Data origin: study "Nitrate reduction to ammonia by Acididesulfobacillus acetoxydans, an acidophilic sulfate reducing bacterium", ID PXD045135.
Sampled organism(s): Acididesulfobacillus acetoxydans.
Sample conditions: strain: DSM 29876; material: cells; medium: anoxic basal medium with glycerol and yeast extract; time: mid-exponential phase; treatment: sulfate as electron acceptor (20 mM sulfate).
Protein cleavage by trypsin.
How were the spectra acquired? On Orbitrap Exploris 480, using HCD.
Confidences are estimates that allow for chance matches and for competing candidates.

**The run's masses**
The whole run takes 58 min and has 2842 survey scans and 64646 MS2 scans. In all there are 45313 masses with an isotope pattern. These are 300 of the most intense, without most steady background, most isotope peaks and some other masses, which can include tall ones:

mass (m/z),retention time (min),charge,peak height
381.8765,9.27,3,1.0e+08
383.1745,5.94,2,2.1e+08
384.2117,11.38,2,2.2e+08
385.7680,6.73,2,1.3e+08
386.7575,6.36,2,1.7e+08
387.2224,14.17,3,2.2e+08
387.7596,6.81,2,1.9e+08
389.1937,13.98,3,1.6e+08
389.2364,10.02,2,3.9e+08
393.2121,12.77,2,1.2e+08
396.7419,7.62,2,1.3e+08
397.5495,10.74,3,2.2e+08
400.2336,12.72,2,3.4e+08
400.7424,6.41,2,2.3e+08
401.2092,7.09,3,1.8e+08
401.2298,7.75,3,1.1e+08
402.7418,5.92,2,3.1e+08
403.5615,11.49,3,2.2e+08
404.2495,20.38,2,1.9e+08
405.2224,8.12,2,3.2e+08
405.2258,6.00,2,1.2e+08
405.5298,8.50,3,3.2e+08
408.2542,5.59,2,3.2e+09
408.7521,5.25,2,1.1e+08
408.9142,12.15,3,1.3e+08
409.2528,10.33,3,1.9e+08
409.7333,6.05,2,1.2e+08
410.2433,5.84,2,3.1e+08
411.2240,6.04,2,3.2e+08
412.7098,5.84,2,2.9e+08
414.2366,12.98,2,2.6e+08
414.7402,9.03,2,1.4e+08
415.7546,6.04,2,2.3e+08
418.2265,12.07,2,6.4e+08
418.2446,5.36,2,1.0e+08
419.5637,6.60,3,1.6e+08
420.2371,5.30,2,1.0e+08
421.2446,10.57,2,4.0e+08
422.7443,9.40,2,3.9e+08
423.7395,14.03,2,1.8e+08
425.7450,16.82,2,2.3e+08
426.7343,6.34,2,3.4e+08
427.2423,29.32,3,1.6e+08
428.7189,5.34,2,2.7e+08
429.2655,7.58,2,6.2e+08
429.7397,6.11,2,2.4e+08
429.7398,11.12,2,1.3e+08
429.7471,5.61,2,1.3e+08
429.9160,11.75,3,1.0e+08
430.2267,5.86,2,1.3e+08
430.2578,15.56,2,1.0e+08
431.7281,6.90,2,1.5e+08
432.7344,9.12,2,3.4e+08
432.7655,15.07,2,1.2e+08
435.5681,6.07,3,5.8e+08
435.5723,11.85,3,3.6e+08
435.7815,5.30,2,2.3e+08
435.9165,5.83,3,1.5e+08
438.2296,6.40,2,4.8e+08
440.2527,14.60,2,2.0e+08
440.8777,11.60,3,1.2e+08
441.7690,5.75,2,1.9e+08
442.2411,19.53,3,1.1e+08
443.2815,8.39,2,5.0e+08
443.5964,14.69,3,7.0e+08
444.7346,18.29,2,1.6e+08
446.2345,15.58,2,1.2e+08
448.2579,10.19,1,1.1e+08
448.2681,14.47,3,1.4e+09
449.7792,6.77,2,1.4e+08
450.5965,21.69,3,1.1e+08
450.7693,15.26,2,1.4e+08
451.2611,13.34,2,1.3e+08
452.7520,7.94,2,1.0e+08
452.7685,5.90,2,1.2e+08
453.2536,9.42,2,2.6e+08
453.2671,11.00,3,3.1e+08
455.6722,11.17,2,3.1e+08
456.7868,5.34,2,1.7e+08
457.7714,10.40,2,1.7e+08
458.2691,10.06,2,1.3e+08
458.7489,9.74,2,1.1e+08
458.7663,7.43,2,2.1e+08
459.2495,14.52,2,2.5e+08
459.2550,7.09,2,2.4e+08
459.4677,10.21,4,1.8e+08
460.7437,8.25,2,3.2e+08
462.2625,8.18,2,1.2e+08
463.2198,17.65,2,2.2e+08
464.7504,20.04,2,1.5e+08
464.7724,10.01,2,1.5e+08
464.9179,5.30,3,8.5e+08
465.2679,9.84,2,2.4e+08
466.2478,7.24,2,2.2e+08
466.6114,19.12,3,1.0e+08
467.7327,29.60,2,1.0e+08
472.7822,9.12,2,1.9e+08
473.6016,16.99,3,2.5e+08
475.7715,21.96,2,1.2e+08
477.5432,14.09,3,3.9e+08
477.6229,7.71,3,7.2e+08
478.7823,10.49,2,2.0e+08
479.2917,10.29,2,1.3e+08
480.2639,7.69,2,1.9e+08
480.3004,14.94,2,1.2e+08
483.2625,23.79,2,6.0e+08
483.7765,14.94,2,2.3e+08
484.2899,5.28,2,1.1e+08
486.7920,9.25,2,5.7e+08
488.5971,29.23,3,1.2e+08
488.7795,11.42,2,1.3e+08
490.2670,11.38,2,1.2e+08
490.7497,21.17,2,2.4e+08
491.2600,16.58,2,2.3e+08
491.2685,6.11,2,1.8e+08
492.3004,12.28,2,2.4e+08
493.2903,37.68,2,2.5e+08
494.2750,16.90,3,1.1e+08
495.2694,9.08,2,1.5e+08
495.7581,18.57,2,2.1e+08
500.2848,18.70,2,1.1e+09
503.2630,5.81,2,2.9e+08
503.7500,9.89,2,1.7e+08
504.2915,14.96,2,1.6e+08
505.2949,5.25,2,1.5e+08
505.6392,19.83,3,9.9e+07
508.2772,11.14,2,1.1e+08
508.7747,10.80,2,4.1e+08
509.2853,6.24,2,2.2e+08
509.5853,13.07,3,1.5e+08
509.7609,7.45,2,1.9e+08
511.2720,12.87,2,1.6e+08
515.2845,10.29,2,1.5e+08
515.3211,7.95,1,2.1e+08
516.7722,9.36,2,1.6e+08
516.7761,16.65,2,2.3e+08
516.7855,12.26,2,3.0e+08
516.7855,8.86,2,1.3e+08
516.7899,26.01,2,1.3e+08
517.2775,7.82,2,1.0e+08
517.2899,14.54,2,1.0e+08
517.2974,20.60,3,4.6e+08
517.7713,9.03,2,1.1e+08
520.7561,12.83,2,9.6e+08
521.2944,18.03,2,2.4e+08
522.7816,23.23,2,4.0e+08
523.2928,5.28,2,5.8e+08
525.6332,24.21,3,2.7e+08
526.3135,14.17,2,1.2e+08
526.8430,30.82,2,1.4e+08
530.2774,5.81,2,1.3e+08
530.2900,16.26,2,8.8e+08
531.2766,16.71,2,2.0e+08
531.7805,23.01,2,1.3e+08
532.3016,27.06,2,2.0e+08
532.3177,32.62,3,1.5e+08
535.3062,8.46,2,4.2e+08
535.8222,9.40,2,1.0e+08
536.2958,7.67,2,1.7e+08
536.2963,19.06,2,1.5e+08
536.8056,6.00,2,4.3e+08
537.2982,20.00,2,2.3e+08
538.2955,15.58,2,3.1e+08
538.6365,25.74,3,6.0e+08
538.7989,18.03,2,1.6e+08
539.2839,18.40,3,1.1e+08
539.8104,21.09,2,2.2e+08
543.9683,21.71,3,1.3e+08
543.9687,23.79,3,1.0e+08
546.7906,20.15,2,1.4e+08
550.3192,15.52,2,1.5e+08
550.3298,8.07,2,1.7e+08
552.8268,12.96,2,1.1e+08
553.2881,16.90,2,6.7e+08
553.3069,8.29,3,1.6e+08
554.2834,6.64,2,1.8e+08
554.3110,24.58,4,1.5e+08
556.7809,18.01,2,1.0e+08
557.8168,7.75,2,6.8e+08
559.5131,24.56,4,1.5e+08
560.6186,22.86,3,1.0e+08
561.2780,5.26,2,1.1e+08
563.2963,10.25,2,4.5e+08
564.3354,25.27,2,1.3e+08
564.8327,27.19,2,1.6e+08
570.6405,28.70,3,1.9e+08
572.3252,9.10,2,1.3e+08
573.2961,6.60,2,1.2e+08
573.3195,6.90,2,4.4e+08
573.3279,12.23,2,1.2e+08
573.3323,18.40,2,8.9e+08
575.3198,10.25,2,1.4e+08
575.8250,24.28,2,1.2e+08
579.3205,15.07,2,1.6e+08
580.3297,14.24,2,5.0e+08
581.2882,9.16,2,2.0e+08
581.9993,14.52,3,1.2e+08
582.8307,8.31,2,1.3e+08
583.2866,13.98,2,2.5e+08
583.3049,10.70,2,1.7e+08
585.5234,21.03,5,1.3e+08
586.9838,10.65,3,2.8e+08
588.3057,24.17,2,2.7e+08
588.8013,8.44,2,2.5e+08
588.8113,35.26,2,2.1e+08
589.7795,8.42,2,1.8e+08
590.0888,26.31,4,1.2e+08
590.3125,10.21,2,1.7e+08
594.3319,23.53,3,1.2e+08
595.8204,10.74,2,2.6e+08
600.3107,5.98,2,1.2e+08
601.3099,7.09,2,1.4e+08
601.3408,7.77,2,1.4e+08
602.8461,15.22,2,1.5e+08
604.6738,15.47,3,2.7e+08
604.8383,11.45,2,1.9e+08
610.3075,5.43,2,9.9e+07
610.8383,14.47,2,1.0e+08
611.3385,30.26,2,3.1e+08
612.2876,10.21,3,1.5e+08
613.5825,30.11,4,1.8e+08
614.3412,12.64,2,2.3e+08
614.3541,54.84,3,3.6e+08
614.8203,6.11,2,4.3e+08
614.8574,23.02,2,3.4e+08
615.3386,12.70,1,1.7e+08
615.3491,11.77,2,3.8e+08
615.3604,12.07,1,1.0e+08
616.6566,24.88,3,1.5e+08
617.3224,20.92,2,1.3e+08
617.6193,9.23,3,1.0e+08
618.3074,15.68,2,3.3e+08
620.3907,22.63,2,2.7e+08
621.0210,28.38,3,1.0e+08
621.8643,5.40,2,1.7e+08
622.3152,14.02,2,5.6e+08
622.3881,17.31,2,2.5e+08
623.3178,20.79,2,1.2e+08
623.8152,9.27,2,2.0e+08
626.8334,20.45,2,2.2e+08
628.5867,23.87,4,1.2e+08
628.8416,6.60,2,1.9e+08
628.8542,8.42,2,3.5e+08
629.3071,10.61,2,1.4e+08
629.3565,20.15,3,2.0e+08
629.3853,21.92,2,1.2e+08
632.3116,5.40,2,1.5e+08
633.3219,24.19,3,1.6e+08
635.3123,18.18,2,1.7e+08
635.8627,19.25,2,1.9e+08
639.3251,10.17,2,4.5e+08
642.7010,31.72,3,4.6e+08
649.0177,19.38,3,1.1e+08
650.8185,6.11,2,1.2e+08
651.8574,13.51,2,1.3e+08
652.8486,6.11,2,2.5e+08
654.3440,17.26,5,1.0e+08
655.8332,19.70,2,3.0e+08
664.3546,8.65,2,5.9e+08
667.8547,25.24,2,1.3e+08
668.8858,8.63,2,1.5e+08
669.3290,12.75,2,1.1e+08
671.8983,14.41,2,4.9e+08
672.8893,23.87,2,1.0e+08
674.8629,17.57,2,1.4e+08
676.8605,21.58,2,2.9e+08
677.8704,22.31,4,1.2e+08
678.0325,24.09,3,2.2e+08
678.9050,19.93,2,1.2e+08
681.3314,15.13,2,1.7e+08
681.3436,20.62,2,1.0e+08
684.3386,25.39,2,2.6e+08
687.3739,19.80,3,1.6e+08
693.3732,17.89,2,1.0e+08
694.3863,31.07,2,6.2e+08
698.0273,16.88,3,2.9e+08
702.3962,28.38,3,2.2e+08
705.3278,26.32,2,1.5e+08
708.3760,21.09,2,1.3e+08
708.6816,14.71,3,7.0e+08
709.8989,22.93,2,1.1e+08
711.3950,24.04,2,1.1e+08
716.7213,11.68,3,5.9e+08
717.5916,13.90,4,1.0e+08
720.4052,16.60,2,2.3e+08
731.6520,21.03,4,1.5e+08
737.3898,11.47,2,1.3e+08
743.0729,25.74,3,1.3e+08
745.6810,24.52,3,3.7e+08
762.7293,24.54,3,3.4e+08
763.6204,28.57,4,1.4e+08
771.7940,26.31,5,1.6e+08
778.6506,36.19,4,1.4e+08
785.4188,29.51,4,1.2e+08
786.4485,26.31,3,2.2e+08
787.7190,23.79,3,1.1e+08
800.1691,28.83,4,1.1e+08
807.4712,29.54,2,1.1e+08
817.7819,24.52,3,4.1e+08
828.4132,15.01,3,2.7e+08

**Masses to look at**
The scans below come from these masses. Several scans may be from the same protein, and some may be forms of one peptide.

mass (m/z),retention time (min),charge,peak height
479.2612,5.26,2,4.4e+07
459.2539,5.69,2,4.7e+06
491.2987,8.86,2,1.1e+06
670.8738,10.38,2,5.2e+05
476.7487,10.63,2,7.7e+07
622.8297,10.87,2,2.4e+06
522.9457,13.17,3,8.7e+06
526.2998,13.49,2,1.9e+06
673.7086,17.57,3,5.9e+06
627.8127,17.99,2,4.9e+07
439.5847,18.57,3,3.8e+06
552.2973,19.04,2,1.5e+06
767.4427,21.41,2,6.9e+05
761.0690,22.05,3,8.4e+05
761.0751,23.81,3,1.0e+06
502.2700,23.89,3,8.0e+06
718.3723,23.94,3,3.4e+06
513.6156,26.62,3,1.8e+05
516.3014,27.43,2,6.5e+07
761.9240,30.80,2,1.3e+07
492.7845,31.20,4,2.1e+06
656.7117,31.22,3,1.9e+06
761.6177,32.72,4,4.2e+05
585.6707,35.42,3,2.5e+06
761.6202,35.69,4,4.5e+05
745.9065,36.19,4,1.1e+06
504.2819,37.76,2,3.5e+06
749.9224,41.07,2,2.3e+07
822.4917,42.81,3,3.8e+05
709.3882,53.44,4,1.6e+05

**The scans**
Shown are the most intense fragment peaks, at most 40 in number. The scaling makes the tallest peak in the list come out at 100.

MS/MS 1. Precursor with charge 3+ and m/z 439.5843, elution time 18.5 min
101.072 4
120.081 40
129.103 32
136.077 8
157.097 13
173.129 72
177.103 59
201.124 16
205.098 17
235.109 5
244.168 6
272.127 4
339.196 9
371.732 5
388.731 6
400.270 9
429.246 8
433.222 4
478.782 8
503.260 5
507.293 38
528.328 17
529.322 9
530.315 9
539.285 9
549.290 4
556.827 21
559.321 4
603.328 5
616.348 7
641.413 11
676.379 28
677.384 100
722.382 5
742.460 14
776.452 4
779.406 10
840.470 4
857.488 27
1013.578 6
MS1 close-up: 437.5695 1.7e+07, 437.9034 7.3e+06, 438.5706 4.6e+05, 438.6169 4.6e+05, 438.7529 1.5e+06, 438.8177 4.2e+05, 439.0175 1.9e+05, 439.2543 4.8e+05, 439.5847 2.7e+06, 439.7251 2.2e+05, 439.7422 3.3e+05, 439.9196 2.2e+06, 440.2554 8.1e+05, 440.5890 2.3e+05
Call: RM[Oxidation]GARIRVEGR
Confidence in the match: probable
Peak annotations: 616.348: y5; 1013.578: y9; 507.293: y9 2+; 857.488: b7; 429.246: b7 2+; 478.782: b8 2+; 840.470: b7-NH3

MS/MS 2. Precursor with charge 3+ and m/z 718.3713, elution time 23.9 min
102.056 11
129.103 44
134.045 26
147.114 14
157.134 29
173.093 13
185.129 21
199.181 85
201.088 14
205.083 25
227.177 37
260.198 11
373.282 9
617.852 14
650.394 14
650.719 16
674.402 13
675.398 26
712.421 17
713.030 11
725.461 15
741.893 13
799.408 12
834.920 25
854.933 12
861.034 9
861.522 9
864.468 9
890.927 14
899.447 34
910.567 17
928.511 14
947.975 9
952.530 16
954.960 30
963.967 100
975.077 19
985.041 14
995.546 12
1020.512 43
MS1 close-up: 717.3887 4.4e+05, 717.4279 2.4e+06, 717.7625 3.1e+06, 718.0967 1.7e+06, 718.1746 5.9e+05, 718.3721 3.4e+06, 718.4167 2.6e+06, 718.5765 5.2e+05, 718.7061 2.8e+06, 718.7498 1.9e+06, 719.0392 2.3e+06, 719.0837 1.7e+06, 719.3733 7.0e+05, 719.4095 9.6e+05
Call: ILEEADEETKKEYSDILK
Confidence in the match: confident
Peak annotations: 147.114: y1; 260.198: y2; 373.282: y3; 995.546: y8; 741.893: y12 2+; 799.408: y13 2+; 834.920: y14 2+; 899.447: y15 2+; 963.967: y16 2+; 1020.512: y17 2+; 227.177: b2; 129.103: y1-H2O; 954.960: y16-H2O 2+; 199.181: a2; 173.093: internal EA-CO; 201.088: internal EA; 102.056: immonium E

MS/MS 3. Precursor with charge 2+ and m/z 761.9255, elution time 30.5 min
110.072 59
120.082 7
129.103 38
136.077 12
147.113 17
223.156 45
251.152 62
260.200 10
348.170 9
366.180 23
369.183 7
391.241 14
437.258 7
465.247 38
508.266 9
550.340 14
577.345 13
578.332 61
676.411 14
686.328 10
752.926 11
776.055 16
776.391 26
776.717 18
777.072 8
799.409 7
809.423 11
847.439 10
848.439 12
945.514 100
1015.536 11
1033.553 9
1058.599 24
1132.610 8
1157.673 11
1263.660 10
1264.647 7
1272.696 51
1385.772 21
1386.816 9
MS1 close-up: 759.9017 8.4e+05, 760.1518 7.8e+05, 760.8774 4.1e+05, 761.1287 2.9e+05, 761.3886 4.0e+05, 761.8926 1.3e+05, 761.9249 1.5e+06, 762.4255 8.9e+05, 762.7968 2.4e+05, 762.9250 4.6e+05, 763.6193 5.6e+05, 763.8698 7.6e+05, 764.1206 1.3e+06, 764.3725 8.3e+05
Call: HLDVLPGDVSVMLK
Confidence in the match: confident
Peak annotations: 147.113: y1; 260.200: y2; 391.241: y3; 577.345: y5; 676.411: y6; 945.514: y9; 1058.599: y10; 1157.673: y11; 1272.696: y12; 1385.772: y13; 251.152: b2; 366.180: b3; 465.247: b4; 578.332: b5; 847.439: b8; 1033.553: b10; 1132.610: b11; 1263.660: b12; 129.103: y1-H2O; 348.170: b3-H2O; 1015.536: b10-H2O; 508.266: b10-H2O 2+; 223.156: a2; 550.340: a5; 752.926: precursor-H2O 2+; 369.183: internal PGDV; 110.072: immonium H

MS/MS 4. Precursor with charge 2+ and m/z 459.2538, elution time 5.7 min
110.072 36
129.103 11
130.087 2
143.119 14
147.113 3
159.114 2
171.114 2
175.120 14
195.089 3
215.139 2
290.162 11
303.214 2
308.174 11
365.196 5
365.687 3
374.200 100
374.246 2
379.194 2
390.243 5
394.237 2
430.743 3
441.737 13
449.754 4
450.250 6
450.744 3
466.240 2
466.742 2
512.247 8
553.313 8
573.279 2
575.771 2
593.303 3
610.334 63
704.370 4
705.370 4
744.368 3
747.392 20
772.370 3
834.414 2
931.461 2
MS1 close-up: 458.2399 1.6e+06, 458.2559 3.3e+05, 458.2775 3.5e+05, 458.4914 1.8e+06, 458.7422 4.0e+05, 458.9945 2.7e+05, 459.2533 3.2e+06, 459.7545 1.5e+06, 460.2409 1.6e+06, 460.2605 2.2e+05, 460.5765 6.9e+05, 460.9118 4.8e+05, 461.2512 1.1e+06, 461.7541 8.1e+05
Call: GIHGYSKR
Confidence in the match: confident
Peak annotations: 175.120: y1; 303.214: y2; 553.313: y4; 610.334: y5; 747.392: y6; 374.200: y6 2+; 430.743: y7 2+; 171.114: b2; 308.174: b3; 365.196: b4; 593.303: y5-NH3; 365.687: y6-NH3 2+; 290.162: b3-H2O; 143.119: a2; 450.250: precursor-H2O 2+; 450.744: precursor-NH3 2+; 195.089: internal HG; 110.072: immonium H

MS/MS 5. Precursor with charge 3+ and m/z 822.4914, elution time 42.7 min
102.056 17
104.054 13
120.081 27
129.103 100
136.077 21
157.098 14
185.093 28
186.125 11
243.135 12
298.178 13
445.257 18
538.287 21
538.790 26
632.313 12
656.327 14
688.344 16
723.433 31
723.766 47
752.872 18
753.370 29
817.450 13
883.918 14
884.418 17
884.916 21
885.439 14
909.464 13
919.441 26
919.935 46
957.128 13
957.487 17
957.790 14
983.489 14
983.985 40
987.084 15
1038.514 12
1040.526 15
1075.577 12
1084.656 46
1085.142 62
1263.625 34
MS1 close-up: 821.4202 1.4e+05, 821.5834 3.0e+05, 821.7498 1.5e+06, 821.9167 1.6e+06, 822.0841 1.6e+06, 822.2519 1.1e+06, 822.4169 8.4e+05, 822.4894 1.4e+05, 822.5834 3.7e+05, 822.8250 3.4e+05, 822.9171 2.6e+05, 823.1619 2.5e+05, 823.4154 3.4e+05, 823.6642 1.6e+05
Call: SPIPVLLIKKLPQELIDTYER
Confidence in the match: probable
Peak annotations: 909.464: y7; 1038.514: y8; 1263.625: y10; 632.313: y10 2+; 1084.656: y18 2+; 723.433: y18 3+; 185.093: b2; 298.178: b3; 157.098: a2; 102.056: immonium E; 136.077: immonium Y; 723.766: y18 3+ iso1

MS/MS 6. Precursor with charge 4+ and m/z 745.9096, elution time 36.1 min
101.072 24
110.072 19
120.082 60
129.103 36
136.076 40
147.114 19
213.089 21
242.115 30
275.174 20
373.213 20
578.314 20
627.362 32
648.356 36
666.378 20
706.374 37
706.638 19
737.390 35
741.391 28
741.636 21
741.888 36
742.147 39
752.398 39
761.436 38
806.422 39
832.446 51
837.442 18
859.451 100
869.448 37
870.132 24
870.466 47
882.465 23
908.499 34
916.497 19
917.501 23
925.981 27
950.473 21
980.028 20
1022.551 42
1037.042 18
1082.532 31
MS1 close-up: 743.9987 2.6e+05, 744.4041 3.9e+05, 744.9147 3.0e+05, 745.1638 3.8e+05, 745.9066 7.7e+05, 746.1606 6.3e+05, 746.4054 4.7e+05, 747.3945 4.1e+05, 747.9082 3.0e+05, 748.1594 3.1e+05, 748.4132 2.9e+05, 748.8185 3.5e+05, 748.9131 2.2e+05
Call: GTTLIHNAAREPEIVDLQNFLNKMGAK
Confidence in the match: probable
Peak annotations: 147.114: y1; 275.174: y3; 648.356: y6; 761.436: y7; 908.499: y8; 1022.551: y9; 832.446: y22 3+; 870.132: y23 3+; 373.213: b4; 737.390: b7; 752.398: b14 2+; 859.451: b16 2+; 980.028: b18 2+; 1037.042: b19 2+; 129.103: y1-H2O; 242.115: b3-H2O; 741.391: precursor-H2O 4+; 741.636: precursor-NH3 4+; 101.072: immonium Q; 110.072: immonium H; 120.082: immonium F; 741.888: precursor-NH3 4+ iso1; 870.466: y23 3+ iso1

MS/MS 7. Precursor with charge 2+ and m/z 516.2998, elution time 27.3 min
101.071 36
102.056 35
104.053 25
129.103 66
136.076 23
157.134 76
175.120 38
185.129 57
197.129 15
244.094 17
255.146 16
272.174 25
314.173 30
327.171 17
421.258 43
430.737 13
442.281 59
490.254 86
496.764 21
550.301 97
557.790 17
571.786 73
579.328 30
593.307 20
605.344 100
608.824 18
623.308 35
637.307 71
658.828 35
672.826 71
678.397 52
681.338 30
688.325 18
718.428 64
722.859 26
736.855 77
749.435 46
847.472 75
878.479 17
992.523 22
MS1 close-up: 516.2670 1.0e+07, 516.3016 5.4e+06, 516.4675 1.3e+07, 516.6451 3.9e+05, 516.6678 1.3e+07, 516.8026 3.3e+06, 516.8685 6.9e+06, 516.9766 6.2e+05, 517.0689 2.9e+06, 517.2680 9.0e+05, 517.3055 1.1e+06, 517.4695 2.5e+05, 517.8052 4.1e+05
Call: ALELYGIPR
Confidence in the match: confident
Peak annotations: 175.120: y1; 272.174: y2; 442.281: y4; 605.344: y5; 718.428: y6; 847.472: y7; 185.129: b2; 314.173: b3; 255.146: y2-NH3; 157.134: a2; 102.056: immonium E; 136.076: immonium Y
Looks chimeric with: PIRPDERDYMAQINEAKEFVR (5+, m/z 516.27): 421.258: y3; 550.301: y4; 579.328: b5; 678.397: y5; 749.435: y6; 878.479: y7; 992.523: y8

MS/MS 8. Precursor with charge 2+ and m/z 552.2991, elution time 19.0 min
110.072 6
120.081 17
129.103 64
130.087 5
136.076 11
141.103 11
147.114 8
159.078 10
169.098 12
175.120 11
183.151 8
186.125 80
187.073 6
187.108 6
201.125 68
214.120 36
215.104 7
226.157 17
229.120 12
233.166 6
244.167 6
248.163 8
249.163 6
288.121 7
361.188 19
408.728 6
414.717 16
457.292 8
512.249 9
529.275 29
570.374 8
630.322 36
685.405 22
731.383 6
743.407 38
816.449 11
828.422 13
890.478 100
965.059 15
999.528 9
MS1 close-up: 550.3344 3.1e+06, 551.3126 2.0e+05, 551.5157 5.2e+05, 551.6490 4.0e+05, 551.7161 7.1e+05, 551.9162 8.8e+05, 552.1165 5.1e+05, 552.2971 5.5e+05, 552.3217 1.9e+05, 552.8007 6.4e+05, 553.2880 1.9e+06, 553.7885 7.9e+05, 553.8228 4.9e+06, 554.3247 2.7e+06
Call: NVFLTPQER
Confidence in the match: confident
Peak annotations: 175.120: y1; 529.275: y4; 630.322: y5; 743.407: y6; 890.478: y7; 214.120: b2; 361.188: b3; 512.249: y4-NH3; 186.125: a2; 120.081: immonium F

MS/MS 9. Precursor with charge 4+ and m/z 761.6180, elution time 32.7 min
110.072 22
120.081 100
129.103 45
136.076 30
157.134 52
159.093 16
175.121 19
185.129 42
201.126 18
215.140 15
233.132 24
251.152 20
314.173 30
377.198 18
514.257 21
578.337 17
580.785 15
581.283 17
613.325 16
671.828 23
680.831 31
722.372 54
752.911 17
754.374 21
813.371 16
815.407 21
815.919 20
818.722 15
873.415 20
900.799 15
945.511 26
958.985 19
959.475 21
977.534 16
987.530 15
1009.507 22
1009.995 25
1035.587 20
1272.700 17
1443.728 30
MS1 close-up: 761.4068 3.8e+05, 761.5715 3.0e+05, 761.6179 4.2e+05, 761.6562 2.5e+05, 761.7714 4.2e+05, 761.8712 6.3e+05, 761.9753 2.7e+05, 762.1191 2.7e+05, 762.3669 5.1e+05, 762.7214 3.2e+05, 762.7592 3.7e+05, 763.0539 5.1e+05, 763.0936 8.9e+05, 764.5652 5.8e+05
Relative to scan 7, the neutral mass is about 2011.86 Da heavier. The peaks in common include scan 7's b2, b3 and y1.
Call: ALELYGIPRDSYSGEEEM[Oxidation]FNLVHAMR
Confidence in the match: probable
Peak annotations: 175.121: y1; 377.198: y3; 514.257: y4; 613.325: y5; 987.530: y8; 818.722: y21 3+; 185.129: b2; 314.173: b3; 157.134: a2; 110.072: immonium H; 120.081: immonium F; 136.076: immonium Y

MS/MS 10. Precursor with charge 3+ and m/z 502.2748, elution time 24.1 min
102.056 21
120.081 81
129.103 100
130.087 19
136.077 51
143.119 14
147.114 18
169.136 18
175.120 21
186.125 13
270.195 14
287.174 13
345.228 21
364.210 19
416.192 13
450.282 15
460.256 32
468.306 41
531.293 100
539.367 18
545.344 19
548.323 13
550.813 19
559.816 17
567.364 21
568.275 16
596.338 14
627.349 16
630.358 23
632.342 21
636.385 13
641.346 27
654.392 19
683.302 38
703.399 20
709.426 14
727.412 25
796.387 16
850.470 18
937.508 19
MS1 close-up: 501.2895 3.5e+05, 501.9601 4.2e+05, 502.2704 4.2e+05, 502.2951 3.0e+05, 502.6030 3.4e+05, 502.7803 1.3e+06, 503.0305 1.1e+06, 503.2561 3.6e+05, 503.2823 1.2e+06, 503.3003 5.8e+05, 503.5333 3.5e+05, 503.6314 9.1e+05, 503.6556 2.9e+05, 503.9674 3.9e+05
Call: KLPQELIDTYER
Confidence in the match: probable
Peak annotations: 175.120: y1; 568.275: y4; 683.302: y5; 796.387: y6; 596.338: b5; 709.426: b6; 102.056: immonium E; 136.077: immonium Y
Looks chimeric with: RLPTVSFEDKLAK (3+, m/z 501.96): 147.114: y1; 270.195: b2; 567.364: b5; 654.392: b6; 703.399: y6; 850.470: y7; 937.508: y8

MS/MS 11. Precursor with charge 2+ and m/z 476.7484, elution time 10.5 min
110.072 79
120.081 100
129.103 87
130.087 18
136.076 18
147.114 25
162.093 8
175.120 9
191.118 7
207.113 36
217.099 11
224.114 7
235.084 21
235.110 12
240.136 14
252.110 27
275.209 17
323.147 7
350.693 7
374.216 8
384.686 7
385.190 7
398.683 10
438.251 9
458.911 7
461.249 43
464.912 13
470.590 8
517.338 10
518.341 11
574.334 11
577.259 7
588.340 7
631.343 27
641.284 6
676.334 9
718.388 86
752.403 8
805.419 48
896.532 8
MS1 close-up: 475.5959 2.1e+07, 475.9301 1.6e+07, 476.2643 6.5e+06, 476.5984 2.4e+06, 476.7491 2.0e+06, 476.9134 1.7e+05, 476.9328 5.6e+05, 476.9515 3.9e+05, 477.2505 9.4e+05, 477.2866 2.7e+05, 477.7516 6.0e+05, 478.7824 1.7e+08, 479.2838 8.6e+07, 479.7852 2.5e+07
Call: FSSGLSAQR
Confidence in the match: confident
Peak annotations: 175.120: y1; 374.216: y3; 461.249: y4; 574.334: y5; 718.388: y7; 805.419: y8; 235.110: b2; 350.693: y7-H2O 2+; 217.099: b2-H2O; 207.113: a2; 120.081: immonium F

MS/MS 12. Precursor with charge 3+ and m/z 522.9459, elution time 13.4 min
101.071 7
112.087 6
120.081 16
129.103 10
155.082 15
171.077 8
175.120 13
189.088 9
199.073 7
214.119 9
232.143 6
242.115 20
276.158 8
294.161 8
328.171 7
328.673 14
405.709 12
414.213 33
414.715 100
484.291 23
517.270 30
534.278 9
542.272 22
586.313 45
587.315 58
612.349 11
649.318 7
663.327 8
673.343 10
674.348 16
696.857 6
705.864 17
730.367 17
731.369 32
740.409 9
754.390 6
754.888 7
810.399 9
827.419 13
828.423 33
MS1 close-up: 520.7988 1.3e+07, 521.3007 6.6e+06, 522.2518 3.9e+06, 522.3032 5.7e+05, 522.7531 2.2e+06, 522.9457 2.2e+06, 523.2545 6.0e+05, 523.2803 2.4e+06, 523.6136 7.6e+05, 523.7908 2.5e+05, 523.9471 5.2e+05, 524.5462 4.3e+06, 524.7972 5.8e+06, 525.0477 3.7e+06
Call: RIVDQQFEYGRR
Confidence in the match: confident
Peak annotations: 175.120: y1; 276.158: y4 2+; 827.419: y6; 414.213: y6 2+; 542.272: y8 2+; 649.318: y10 2+; 705.864: y11 2+; 484.291: b4; 612.349: b5; 740.409: b6; 696.857: b11 2+; 534.278: y4-NH3; 663.327: y5-NH3; 810.399: y6-NH3; 517.270: precursor-NH3 3+; 101.071: immonium Q; 112.087: immonium R-NH3; 120.081: immonium F

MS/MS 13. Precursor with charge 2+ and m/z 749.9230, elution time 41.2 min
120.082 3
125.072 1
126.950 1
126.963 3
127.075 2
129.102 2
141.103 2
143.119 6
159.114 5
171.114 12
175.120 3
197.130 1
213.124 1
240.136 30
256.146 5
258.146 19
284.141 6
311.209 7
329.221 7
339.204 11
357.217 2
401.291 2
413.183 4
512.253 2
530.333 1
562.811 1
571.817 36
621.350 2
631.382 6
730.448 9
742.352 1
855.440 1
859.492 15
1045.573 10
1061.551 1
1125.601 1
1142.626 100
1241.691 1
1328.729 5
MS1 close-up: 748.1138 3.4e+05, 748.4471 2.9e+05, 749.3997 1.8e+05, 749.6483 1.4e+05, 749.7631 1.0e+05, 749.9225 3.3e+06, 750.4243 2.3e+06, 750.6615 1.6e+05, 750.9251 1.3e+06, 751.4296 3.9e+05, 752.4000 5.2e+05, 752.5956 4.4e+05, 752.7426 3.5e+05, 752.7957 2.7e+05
Call: VASVPWEVTELLR
Confidence in the match: confident
Peak annotations: 175.120: y1; 401.291: y3; 530.333: y4; 631.382: y5; 730.448: y6; 859.492: y7; 1045.573: y8; 1142.626: y9; 571.817: y9 2+; 1241.691: y10; 621.350: y10 2+; 1328.729: y11; 171.114: b2; 258.146: b3; 357.217: b4; 1125.601: y9-NH3; 562.811: y9-H2O 2+; 240.136: b3-H2O; 339.204: b4-H2O; 143.119: a2; 329.221: a4; 197.130: internal VP; 256.146: internal PW-CO; 284.141: internal PW; 413.183: internal PWE; 512.253: internal VPWE

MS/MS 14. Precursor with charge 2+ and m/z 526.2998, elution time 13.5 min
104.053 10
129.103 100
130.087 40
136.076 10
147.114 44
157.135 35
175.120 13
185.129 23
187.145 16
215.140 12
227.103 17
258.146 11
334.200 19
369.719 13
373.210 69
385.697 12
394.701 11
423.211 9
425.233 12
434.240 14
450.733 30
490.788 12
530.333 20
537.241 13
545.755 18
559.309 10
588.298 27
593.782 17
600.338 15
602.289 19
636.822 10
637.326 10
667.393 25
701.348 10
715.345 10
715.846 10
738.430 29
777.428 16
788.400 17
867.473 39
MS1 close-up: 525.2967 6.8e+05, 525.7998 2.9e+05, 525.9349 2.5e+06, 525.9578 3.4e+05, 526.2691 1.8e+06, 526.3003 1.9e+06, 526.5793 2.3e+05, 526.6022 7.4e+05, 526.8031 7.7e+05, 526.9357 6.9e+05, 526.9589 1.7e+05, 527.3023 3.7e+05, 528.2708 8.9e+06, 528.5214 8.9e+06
Call: ALEAHEILR
Confidence in the match: confident
Peak annotations: 175.120: y1; 530.333: y4; 667.393: y5; 334.200: y5 2+; 738.430: y6; 369.719: y6 2+; 867.473: y7; 434.240: y7 2+; 185.129: b2; 425.233: y7-H2O 2+; 157.135: a2

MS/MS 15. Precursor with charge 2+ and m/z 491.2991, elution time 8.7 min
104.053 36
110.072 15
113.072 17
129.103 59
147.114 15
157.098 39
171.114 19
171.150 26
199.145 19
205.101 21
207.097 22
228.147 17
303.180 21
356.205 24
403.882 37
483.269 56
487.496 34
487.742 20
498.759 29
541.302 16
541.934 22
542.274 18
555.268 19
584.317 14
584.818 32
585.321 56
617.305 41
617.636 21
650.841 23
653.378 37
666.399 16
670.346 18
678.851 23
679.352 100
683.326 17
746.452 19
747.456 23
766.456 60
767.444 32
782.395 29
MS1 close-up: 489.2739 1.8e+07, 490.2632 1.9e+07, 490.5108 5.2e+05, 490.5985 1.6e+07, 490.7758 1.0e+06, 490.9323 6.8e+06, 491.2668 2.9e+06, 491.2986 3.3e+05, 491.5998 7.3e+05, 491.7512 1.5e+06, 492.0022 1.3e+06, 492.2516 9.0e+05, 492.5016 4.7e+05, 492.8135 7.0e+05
Call: SKLGIPPNR
Confidence in the match: probable
Peak annotations: 483.269: y4; 653.378: y6; 766.456: y7

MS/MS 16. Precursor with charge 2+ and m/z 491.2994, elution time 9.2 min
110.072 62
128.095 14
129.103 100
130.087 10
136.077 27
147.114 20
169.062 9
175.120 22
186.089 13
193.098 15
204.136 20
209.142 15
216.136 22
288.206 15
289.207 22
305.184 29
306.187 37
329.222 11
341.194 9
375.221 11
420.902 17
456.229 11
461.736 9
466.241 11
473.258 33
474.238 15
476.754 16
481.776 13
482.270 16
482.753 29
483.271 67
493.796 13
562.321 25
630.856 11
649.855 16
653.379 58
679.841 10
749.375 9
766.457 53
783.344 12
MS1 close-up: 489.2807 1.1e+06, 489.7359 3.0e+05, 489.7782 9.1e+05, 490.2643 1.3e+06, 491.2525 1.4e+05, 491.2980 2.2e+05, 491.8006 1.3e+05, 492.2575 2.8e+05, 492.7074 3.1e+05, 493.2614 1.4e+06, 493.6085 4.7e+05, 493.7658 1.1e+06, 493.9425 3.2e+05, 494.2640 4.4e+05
Same precursor as scan 15 and at about the same time. Recurring here: scan 15's y4, y6 and y7.
Call: SKLGIPPNR
Confidence in the match: confident
Peak annotations: 175.120: y1; 483.271: y4; 653.379: y6; 766.457: y7; 216.136: b2; 329.222: b3; 466.241: y4-NH3; 375.221: y7-NH3 2+

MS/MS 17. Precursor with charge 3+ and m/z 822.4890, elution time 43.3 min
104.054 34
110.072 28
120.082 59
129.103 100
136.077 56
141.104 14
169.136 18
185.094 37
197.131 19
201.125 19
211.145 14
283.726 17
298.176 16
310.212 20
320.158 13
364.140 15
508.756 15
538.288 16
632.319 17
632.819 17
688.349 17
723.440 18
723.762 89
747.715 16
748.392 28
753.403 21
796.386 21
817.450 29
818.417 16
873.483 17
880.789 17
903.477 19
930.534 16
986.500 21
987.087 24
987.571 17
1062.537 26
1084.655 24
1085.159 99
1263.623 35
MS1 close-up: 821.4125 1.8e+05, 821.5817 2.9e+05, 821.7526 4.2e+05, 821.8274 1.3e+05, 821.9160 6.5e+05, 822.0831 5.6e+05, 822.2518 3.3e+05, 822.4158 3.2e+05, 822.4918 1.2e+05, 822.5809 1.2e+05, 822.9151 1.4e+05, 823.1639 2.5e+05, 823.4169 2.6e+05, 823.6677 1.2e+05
The same precursor as scan 5. The peaks in common include that scan's b2, b3, y10, y10 2+ and y18 2+.
Call: SPIPVLLIKKLPQELIDTYER
Confidence in the match: probable
Peak annotations: 796.386: y6; 1263.623: y10; 632.319: y10 2+; 873.483: y14 2+; 1084.655: y18 2+; 185.094: b2; 298.176: b3; 136.077: immonium Y; 632.819: y10 2+ iso1

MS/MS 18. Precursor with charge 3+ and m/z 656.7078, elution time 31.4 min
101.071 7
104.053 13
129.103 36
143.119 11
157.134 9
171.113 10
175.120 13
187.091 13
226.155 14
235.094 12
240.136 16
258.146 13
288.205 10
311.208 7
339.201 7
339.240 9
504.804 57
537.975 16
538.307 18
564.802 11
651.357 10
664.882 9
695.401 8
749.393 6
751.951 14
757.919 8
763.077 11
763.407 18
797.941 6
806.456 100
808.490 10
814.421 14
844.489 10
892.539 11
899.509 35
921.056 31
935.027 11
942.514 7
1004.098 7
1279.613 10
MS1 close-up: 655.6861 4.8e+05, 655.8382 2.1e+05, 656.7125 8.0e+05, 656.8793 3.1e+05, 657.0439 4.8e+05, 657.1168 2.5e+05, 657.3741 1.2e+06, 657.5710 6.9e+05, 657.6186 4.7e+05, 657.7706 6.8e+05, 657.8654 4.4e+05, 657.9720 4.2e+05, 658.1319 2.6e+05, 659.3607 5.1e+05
Against scan 13, the neutral mass is about 469.27 Da heavier. The peaks in common include that scan's b2, b3 and y1. Shifted by that mass, divided by the ion's charge: scan 13's y9 2+ to 806.456 (y13 2+ here).
Call: VASVPWEVTELLRQKGR
Confidence in the match: probable
Peak annotations: 175.120: y1; 664.882: y11 2+; 757.919: y12 2+; 806.456: y13 2+; 899.509: y15 2+; 935.027: y16 2+; 171.113: b2; 258.146: b3; 797.941: y13-NH3 2+; 240.136: b3-H2O; 339.201: b4-H2O; 143.119: a2; 101.071: immonium Q

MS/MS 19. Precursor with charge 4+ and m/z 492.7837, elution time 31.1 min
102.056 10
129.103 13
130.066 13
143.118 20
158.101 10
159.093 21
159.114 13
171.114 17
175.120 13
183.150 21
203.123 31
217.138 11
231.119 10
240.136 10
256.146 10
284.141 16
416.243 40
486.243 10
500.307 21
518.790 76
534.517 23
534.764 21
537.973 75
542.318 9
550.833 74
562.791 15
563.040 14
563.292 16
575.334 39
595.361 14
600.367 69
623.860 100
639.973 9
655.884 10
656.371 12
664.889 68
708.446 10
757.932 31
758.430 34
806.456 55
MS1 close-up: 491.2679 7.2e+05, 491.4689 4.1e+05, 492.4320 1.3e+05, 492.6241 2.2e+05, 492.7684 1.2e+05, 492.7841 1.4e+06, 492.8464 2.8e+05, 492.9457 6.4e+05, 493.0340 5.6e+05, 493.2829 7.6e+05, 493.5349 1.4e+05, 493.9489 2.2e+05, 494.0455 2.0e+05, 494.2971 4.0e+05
Same neutral mass as scan 18, at another charge and at about the same time. Shared peaks include that scan's b2, y1, y11 2+, y12 2+ and y13 2+.
Call: VASVPWEVTELLRQKGR
Confidence in the match: confident
Peak annotations: 175.120: y1; 500.307: y8 2+; 550.833: y9 2+; 600.367: y10 2+; 664.889: y11 2+; 757.932: y12 2+; 806.456: y13 2+; 537.973: y13 3+; 171.114: b2; 542.318: y9-NH3 2+; 655.884: y11-H2O 2+; 656.371: y11-NH3 2+; 240.136: b3-H2O; 143.118: a2; 256.146: internal PW-CO; 284.141: internal PW; 102.056: immonium E; 159.093: immonium W; 758.430: y12 2+ iso1

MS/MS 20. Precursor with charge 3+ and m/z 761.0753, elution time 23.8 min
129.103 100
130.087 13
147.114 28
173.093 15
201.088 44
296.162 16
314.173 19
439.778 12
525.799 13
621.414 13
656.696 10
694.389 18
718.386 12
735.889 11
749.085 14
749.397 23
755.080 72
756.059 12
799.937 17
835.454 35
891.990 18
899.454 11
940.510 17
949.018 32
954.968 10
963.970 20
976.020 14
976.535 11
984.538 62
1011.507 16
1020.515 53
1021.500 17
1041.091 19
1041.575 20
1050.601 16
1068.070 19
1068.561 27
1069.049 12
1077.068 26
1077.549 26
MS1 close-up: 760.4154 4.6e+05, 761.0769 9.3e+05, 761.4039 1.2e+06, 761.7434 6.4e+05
Against scan 2, the neutral mass is about 128.11 Da heavier. Shared peaks include scan 2's y1, y15 2+, y16 2+ and y17 2+.
Call: KILEEADEETKKEYSDILK
Confidence in the match: probable
Peak annotations: 147.114: y1; 899.454: y15 2+; 963.970: y16 2+; 1020.515: y17 2+; 1077.068: y18 2+; 954.968: b16 2+; 1011.507: b17 2+; 129.103: y1-H2O; 130.087: y1-NH3; 755.080: precursor-H2O 3+

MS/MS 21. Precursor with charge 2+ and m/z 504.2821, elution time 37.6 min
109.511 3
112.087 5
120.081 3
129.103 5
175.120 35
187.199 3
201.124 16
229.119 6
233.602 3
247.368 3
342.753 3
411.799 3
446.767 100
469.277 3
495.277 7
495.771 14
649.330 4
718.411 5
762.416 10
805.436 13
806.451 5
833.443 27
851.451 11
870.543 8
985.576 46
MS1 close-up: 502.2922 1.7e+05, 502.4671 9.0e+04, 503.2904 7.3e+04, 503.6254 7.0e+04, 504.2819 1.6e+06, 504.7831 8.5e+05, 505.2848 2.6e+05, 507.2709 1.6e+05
Call: no confident match

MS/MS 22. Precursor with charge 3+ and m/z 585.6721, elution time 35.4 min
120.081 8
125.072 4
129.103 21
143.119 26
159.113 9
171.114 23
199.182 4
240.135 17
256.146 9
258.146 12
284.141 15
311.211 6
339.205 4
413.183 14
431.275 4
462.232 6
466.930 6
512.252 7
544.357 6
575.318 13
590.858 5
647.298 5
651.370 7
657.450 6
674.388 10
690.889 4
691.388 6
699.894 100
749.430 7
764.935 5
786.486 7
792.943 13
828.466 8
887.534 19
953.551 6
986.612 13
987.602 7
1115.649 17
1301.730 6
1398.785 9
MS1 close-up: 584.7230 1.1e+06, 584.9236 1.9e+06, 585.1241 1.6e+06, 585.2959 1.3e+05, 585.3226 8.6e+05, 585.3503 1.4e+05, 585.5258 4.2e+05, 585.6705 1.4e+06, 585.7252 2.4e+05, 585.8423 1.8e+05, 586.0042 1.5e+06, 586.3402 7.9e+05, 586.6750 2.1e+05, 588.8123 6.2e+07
Relative to scan 18, this peptide measures about 213.11 Da lighter. The peaks in common include that scan's b2 and b3. Moved by the same mass, divided by the ion's charge: scan 18's y12 2+ to 651.370 (y10 2+ here), y13 2+ to 699.894 (y11 2+ here), y15 2+ to 792.943 (y13 2+ here), y16 2+ to 828.466 (y14 2+ here).
Call: VASVPWEVTELLRQK
Confidence in the match: confident
Peak annotations: 431.275: y3; 544.357: y4; 657.450: y5; 786.486: y6; 887.534: y7; 986.612: y8; 1115.649: y9; 1301.730: y10; 651.370: y10 2+; 1398.785: y11; 699.894: y11 2+; 749.430: y12 2+; 792.943: y13 2+; 828.466: y14 2+; 171.114: b2; 258.146: b3; 129.103: y1-H2O; 690.889: y11-H2O 2+; 691.388: y11-NH3 2+; 240.135: b3-H2O; 339.205: b4-H2O; 143.119: a2; 256.146: internal PW-CO; 284.141: internal PW; 413.183: internal PWE; 512.252: internal VPWE
Looks chimeric with: ILDLRGDVAKVLESAR (3+, m/z 585.68): 462.232: y4; 575.318: y5; 674.388: y6; 953.551: b9

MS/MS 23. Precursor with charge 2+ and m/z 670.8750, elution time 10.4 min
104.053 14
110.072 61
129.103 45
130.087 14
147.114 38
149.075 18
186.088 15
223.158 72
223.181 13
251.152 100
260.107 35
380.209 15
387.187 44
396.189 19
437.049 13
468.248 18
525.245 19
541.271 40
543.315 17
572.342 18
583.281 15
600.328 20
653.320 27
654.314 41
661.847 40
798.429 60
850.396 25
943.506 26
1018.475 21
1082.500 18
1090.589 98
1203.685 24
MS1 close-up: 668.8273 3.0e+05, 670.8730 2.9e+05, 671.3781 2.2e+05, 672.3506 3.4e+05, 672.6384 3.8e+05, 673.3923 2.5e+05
Call: HLFKQSPNELK
Confidence in the match: confident
Peak annotations: 147.114: y1; 600.328: y5; 943.506: y8; 1090.589: y9; 1203.685: y10; 251.152: b2; 541.271: b9 2+; 129.103: y1-H2O; 130.087: y1-NH3; 380.209: b3-H2O; 468.248: b8-NH3 2+; 223.158: a2; 110.072: immonium H

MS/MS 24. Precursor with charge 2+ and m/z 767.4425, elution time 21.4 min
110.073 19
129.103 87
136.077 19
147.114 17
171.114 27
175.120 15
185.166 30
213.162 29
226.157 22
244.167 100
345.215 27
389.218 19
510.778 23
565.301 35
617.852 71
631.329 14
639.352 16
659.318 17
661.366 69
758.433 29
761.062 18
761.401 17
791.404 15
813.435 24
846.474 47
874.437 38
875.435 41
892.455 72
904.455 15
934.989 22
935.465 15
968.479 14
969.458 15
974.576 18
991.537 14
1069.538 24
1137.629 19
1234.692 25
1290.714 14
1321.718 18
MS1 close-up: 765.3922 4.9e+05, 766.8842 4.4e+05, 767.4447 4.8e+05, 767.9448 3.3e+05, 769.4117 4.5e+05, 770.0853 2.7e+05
Call: VLSPYKGTLMVTPK
Confidence in the match: confident
Peak annotations: 147.114: y1; 244.167: y2; 345.215: y3; 974.576: y9; 1137.629: y10; 1234.692: y11; 617.852: y11 2+; 1321.718: y12; 661.366: y12 2+; 213.162: b2; 846.474: b8; 1290.714: b12; 129.103: y1-H2O; 226.157: y2-H2O; 185.166: a2; 758.433: precursor-H2O 2+; 389.218: internal PYK; 136.077: immonium Y

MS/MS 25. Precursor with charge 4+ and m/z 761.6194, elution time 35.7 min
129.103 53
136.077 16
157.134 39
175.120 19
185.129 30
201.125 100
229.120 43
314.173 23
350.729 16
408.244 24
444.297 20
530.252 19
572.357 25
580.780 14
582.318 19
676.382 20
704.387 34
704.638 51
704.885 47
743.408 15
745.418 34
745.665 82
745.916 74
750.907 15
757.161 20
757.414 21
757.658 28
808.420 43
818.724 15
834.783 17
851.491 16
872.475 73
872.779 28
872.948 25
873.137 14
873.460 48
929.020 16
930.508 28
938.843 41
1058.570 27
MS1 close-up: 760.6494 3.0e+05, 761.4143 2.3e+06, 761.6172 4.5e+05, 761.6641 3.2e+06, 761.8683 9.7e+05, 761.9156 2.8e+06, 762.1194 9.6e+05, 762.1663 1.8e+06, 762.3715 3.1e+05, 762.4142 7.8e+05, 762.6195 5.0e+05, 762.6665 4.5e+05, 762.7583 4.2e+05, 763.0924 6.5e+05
Same precursor as scan 9, but 3 min later. A modification may sit on another residue here, which would move the fragments between the two sites. Shared peaks include scan 9's b2, b3 and y1.
Call: ALELYGIPRDSYSGEEEMFNLVHAM[Oxidation]R
Confidence in the match: possible
Peak annotations: 175.120: y1; 530.252: y4; 185.129: b2; 314.173: b3; 157.134: a2; 136.077: immonium Y
Looks chimeric with: DIAQLM[Oxidation]KAEGLIKDVETIQDDKQGVIR (4+, m/z 761.41): 229.120: b2; 444.297: y4; 572.357: y5; 930.508: y8; 1058.570: y9

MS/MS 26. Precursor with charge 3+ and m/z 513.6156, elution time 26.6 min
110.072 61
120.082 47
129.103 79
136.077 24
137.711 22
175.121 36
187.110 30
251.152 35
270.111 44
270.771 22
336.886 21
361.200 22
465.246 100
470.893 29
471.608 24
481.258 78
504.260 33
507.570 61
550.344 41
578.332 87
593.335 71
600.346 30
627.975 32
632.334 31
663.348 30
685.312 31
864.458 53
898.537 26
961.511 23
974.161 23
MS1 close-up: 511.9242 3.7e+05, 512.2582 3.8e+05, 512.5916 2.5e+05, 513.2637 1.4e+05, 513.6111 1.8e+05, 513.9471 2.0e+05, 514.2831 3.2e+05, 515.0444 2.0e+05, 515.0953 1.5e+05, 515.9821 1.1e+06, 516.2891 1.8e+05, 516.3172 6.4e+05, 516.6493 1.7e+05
Against scan 3, the neutral mass is about 15.99 Da heavier. Recurring here: scan 3's b2, b4 and b5. Moved by the same mass: that scan's y5 to 593.335, y9 to 961.511.
Call: HLDVLPGDVSVM[Oxidation]LK
Confidence in the match: probable
Peak annotations: 593.335: y5; 864.458: y8; 961.511: y9; 481.258: y9 2+; 251.152: b2; 465.246: b4; 578.332: b5; 129.103: y1-H2O; 187.110: internal VS; 270.111: internal PGD; 110.072: immonium H

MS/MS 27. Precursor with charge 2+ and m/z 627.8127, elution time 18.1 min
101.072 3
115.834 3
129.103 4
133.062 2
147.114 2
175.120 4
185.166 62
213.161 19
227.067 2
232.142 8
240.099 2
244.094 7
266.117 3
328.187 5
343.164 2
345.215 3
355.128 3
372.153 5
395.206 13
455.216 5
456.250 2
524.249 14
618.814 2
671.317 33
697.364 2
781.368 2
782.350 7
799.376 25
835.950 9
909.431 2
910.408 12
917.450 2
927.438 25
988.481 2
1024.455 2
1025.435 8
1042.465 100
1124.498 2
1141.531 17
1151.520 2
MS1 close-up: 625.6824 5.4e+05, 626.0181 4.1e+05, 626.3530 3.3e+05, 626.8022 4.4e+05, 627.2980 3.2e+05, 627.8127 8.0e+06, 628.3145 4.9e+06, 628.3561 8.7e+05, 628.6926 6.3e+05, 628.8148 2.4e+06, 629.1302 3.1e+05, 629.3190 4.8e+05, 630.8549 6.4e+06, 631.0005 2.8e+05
Call: IVDQQFEYGR
Confidence in the match: confident
Peak annotations: 175.120: y1; 232.142: y2; 395.206: y3; 524.249: y4; 671.317: y5; 799.376: y6; 927.438: y7; 1042.465: y8; 1141.531: y9; 213.161: b2; 328.187: b3; 456.250: b4; 781.368: y6-H2O; 782.350: y6-NH3; 909.431: y7-H2O; 910.408: y7-NH3; 455.216: y7-H2O 2+; 1024.455: y8-H2O; 1025.435: y8-NH3; 1124.498: y9-NH3; 185.166: a2; 244.094: internal DQ; 343.164: internal VDQ; 372.153: internal DQQ; 101.072: immonium Q

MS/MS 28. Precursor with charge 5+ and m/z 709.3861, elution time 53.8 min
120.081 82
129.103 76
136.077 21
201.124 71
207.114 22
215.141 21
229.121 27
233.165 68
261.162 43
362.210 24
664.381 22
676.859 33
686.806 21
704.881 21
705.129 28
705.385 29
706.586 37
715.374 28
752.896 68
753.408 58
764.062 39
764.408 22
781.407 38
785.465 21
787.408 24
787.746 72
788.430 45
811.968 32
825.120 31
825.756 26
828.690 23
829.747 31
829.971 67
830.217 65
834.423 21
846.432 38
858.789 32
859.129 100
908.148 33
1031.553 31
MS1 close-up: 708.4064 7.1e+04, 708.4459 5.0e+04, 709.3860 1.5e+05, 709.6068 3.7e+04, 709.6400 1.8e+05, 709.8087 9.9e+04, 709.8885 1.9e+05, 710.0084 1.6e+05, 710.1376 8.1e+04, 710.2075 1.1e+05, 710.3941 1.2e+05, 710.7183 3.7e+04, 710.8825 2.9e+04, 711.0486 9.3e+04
Call: unknown

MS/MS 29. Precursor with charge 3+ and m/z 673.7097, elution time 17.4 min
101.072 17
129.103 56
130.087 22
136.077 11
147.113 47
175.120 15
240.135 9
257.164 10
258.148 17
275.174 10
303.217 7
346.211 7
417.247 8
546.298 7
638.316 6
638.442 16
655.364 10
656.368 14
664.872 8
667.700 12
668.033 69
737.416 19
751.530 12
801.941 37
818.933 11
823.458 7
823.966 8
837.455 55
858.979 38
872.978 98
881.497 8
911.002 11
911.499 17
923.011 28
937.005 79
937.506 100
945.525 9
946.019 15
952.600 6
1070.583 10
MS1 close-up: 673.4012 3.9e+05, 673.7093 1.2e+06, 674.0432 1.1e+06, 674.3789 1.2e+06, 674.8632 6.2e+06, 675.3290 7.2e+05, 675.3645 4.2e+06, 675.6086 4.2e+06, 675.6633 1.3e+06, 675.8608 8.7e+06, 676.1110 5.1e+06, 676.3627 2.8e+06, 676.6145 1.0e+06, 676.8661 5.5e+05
Call: VLRVVALSGGYSRDEAAQK
Confidence in the match: probable
Peak annotations: 147.113: y1; 275.174: y2; 346.211: y3; 417.247: y4; 546.298: y5; 638.442: b6; 751.530: b7; 952.600: b10; 737.416: b14 2+; 801.941: b15 2+; 837.455: b16 2+; 872.978: b17 2+; 937.005: b18 2+; 129.103: y1-H2O; 130.087: y1-NH3; 257.164: y2-H2O; 258.148: y2-NH3; 667.700: precursor-H2O 3+; 668.033: precursor-NH3 3+; 101.072: immonium Q; 136.077: immonium Y; 937.506: b18 2+ iso1

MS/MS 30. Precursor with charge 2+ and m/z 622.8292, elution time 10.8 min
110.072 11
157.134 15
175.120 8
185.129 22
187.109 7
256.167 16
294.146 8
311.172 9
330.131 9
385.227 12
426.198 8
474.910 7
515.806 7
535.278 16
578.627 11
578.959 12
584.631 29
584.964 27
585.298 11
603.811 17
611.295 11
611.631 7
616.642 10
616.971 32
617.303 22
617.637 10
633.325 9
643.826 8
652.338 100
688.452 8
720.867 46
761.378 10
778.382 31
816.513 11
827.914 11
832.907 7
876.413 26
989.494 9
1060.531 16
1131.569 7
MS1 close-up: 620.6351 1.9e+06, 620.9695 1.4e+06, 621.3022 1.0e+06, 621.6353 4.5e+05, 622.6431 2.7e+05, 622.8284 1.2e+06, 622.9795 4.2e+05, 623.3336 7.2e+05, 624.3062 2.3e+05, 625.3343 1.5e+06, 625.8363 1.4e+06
Call: IAALDQSGGSTPK
Confidence in the match: confident
Peak annotations: 633.325: y7; 761.378: y8; 876.413: y9; 989.494: y10; 1060.531: y11; 1131.569: y12; 185.129: b2; 256.167: b3; 157.134: a2

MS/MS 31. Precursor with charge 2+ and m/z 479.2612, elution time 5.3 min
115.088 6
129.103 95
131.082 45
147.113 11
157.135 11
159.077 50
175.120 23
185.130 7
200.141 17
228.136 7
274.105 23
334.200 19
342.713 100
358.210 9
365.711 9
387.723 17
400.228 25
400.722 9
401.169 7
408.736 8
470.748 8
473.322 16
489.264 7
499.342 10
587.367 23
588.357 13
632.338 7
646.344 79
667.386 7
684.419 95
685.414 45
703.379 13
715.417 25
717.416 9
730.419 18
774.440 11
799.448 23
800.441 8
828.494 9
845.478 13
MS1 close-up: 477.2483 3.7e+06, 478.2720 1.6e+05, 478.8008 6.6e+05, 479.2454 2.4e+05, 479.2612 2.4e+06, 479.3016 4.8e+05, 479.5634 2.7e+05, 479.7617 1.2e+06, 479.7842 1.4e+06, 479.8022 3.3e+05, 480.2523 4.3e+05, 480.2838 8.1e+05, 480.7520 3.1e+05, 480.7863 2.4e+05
Call: SADPNGIKR
Confidence in the match: confident
Peak annotations: 175.120: y1; 473.322: y4; 587.367: y5; 684.419: y6; 342.713: y6 2+; 799.448: y7; 400.228: y7 2+; 159.077: b2; 274.105: b3; 667.386: y6-NH3; 334.200: y6-NH3 2+; 131.082: a2; 470.748: precursor-NH3 2+

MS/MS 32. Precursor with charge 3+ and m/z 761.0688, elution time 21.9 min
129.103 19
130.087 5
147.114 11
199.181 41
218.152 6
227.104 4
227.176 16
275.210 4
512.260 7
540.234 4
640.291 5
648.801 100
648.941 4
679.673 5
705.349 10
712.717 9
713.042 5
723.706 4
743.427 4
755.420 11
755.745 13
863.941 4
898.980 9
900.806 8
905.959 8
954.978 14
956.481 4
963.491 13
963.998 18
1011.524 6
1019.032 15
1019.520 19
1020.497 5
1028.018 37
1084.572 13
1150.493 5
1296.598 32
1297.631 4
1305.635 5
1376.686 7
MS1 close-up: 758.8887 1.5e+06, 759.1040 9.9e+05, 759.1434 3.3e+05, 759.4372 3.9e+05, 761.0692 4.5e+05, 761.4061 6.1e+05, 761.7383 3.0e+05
Against scan 2, this peptide measures about 128.09 Da heavier. The peaks in common include scan 2's b2 and y1. Moved by the same mass, divided by the ion's charge: scan 2's y14 2+ to 898.980 (y15 2+ here), y15 2+ to 963.491 (y16 2+ here), y16 2+ to 1028.018 (y17 2+ here), y17 2+ to 1084.572 (y18 2+ here).
Call: ILEEADEETKKEYSDILKK
Confidence in the match: probable
Peak annotations: 147.114: y1; 275.210: y2; 898.980: y15 2+; 963.491: y16 2+; 1028.018: y17 2+; 1084.572: y18 2+; 227.176: b2; 129.103: y1-H2O; 130.087: y1-NH3; 954.978: y16-NH3 2+; 1019.520: y17-NH3 2+; 199.181: a2; 963.998: y16 2+ iso1

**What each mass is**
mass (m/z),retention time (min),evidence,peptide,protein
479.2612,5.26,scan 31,SADPNGIKR,fructose-bisphosphate aldolase (A0A8S0WYF7)
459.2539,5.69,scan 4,GIHGYSKR,Flavin reductase like domain protein (A0A8S0XXJ5)
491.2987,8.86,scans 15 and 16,SKLGIPPNR,sucD
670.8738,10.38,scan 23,HLFKQSPNELK,gpr
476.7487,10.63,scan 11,FSSGLSAQR,sucD
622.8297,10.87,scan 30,IAALDQSGGSTPK,fructose-bisphosphate aldolase (A0A8S0WYF7)
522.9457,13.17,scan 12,RIVDQQFEYGRR,fructose-bisphosphate aldolase (A0A8S0WYF7)
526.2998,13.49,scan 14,ALEAHEILR,gpr
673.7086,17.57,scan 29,VLRVVALSGGYSRDEAAQK,fructose-bisphosphate aldolase (A0A8S0WYF7)
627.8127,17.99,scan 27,IVDQQFEYGR,fructose-bisphosphate aldolase (A0A8S0WYF7)
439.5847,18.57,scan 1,RM[Oxidation]GARIRVEGR,murA
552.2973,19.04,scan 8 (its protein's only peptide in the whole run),NVFLTPQER,panC (rests on one peptide)
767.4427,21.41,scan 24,VLSPYKGTLMVTPK,gpr
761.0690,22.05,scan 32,ILEEADEETKKEYSDILKK,Universal stress protein (A0A8S0Y263)
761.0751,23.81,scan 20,KILEEADEETKKEYSDILK,Universal stress protein (A0A8S0Y263)
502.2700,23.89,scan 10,KLPQELIDTYER,Universal stress protein (A0A8S0Y263)
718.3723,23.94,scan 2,ILEEADEETKKEYSDILK,Universal stress protein (A0A8S0Y263)
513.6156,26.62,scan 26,HLDVLPGDVSVM[Oxidation]LK,fructose-bisphosphate aldolase (A0A8S0WYF7)
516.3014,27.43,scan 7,ALELYGIPR,fructose-bisphosphate aldolase (A0A8S0WYF7)
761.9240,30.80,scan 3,HLDVLPGDVSVMLK,fructose-bisphosphate aldolase (A0A8S0WYF7)
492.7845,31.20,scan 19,VASVPWEVTELLRQKGR,sucD
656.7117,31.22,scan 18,VASVPWEVTELLRQKGR,sucD
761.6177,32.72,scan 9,ALELYGIPRDSYSGEEEM[Oxidation]FNLVHAMR,fructose-bisphosphate aldolase (A0A8S0WYF7)
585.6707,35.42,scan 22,VASVPWEVTELLRQK,sucD
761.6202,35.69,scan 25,ALELYGIPRDSYSGEEEMFNLVHAM[Oxidation]R (uncertain),"fructose-bisphosphate aldolase (A0A8S0WYF7), if the peptide is right"
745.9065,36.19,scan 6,GTTLIHNAAREPEIVDLQNFLNKMGAK,murA
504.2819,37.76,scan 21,unknown,-
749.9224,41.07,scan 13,VASVPWEVTELLR,sucD
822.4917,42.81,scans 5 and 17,SPIPVLLIKKLPQELIDTYER,Universal stress protein (A0A8S0Y263)
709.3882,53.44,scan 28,unknown,-

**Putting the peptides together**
- Scans 1 and 6: 2 peptides of UDP-N-acetylglucosamine 1-carboxyvinyltransferase (murA, A0A8S0Y4E0). These scans cover residues 180-206 and 341-351 of its 419 residues.
- Scans 2, 5, 10, 17, 20 and 32: 5 peptides of Universal stress protein (DEACI_1018, A0A8S0Y263). These scans cover residues 68-87 and 155-175 of its 182 residues.
- Scans 3, 7, 9, 12, 26, 27, 29, 30 and 31: 8 peptides of fructose-bisphosphate aldolase (DEACI_0562, A0A8S0WYF7). These scans cover residues 27-65, 157-176, 211-224 and 243-261 of its 306 residues. Scan 25 may belong here too.
- Scans 11, 13, 15, 16, 18, 19 and 22: 5 peptides of Succinate--CoA ligase [ADP-forming] subunit alpha (sucD, A0A8S0VX09). These scans cover residues 133-141, 272-288 and 298-306 of its 309 residues.
- Scans 14, 23 and 24: 3 peptides of Germination protease (gpr, A0A8S0X6Q4). These scans cover residues 17-25, 135-145 and 280-293 of its 328 residues.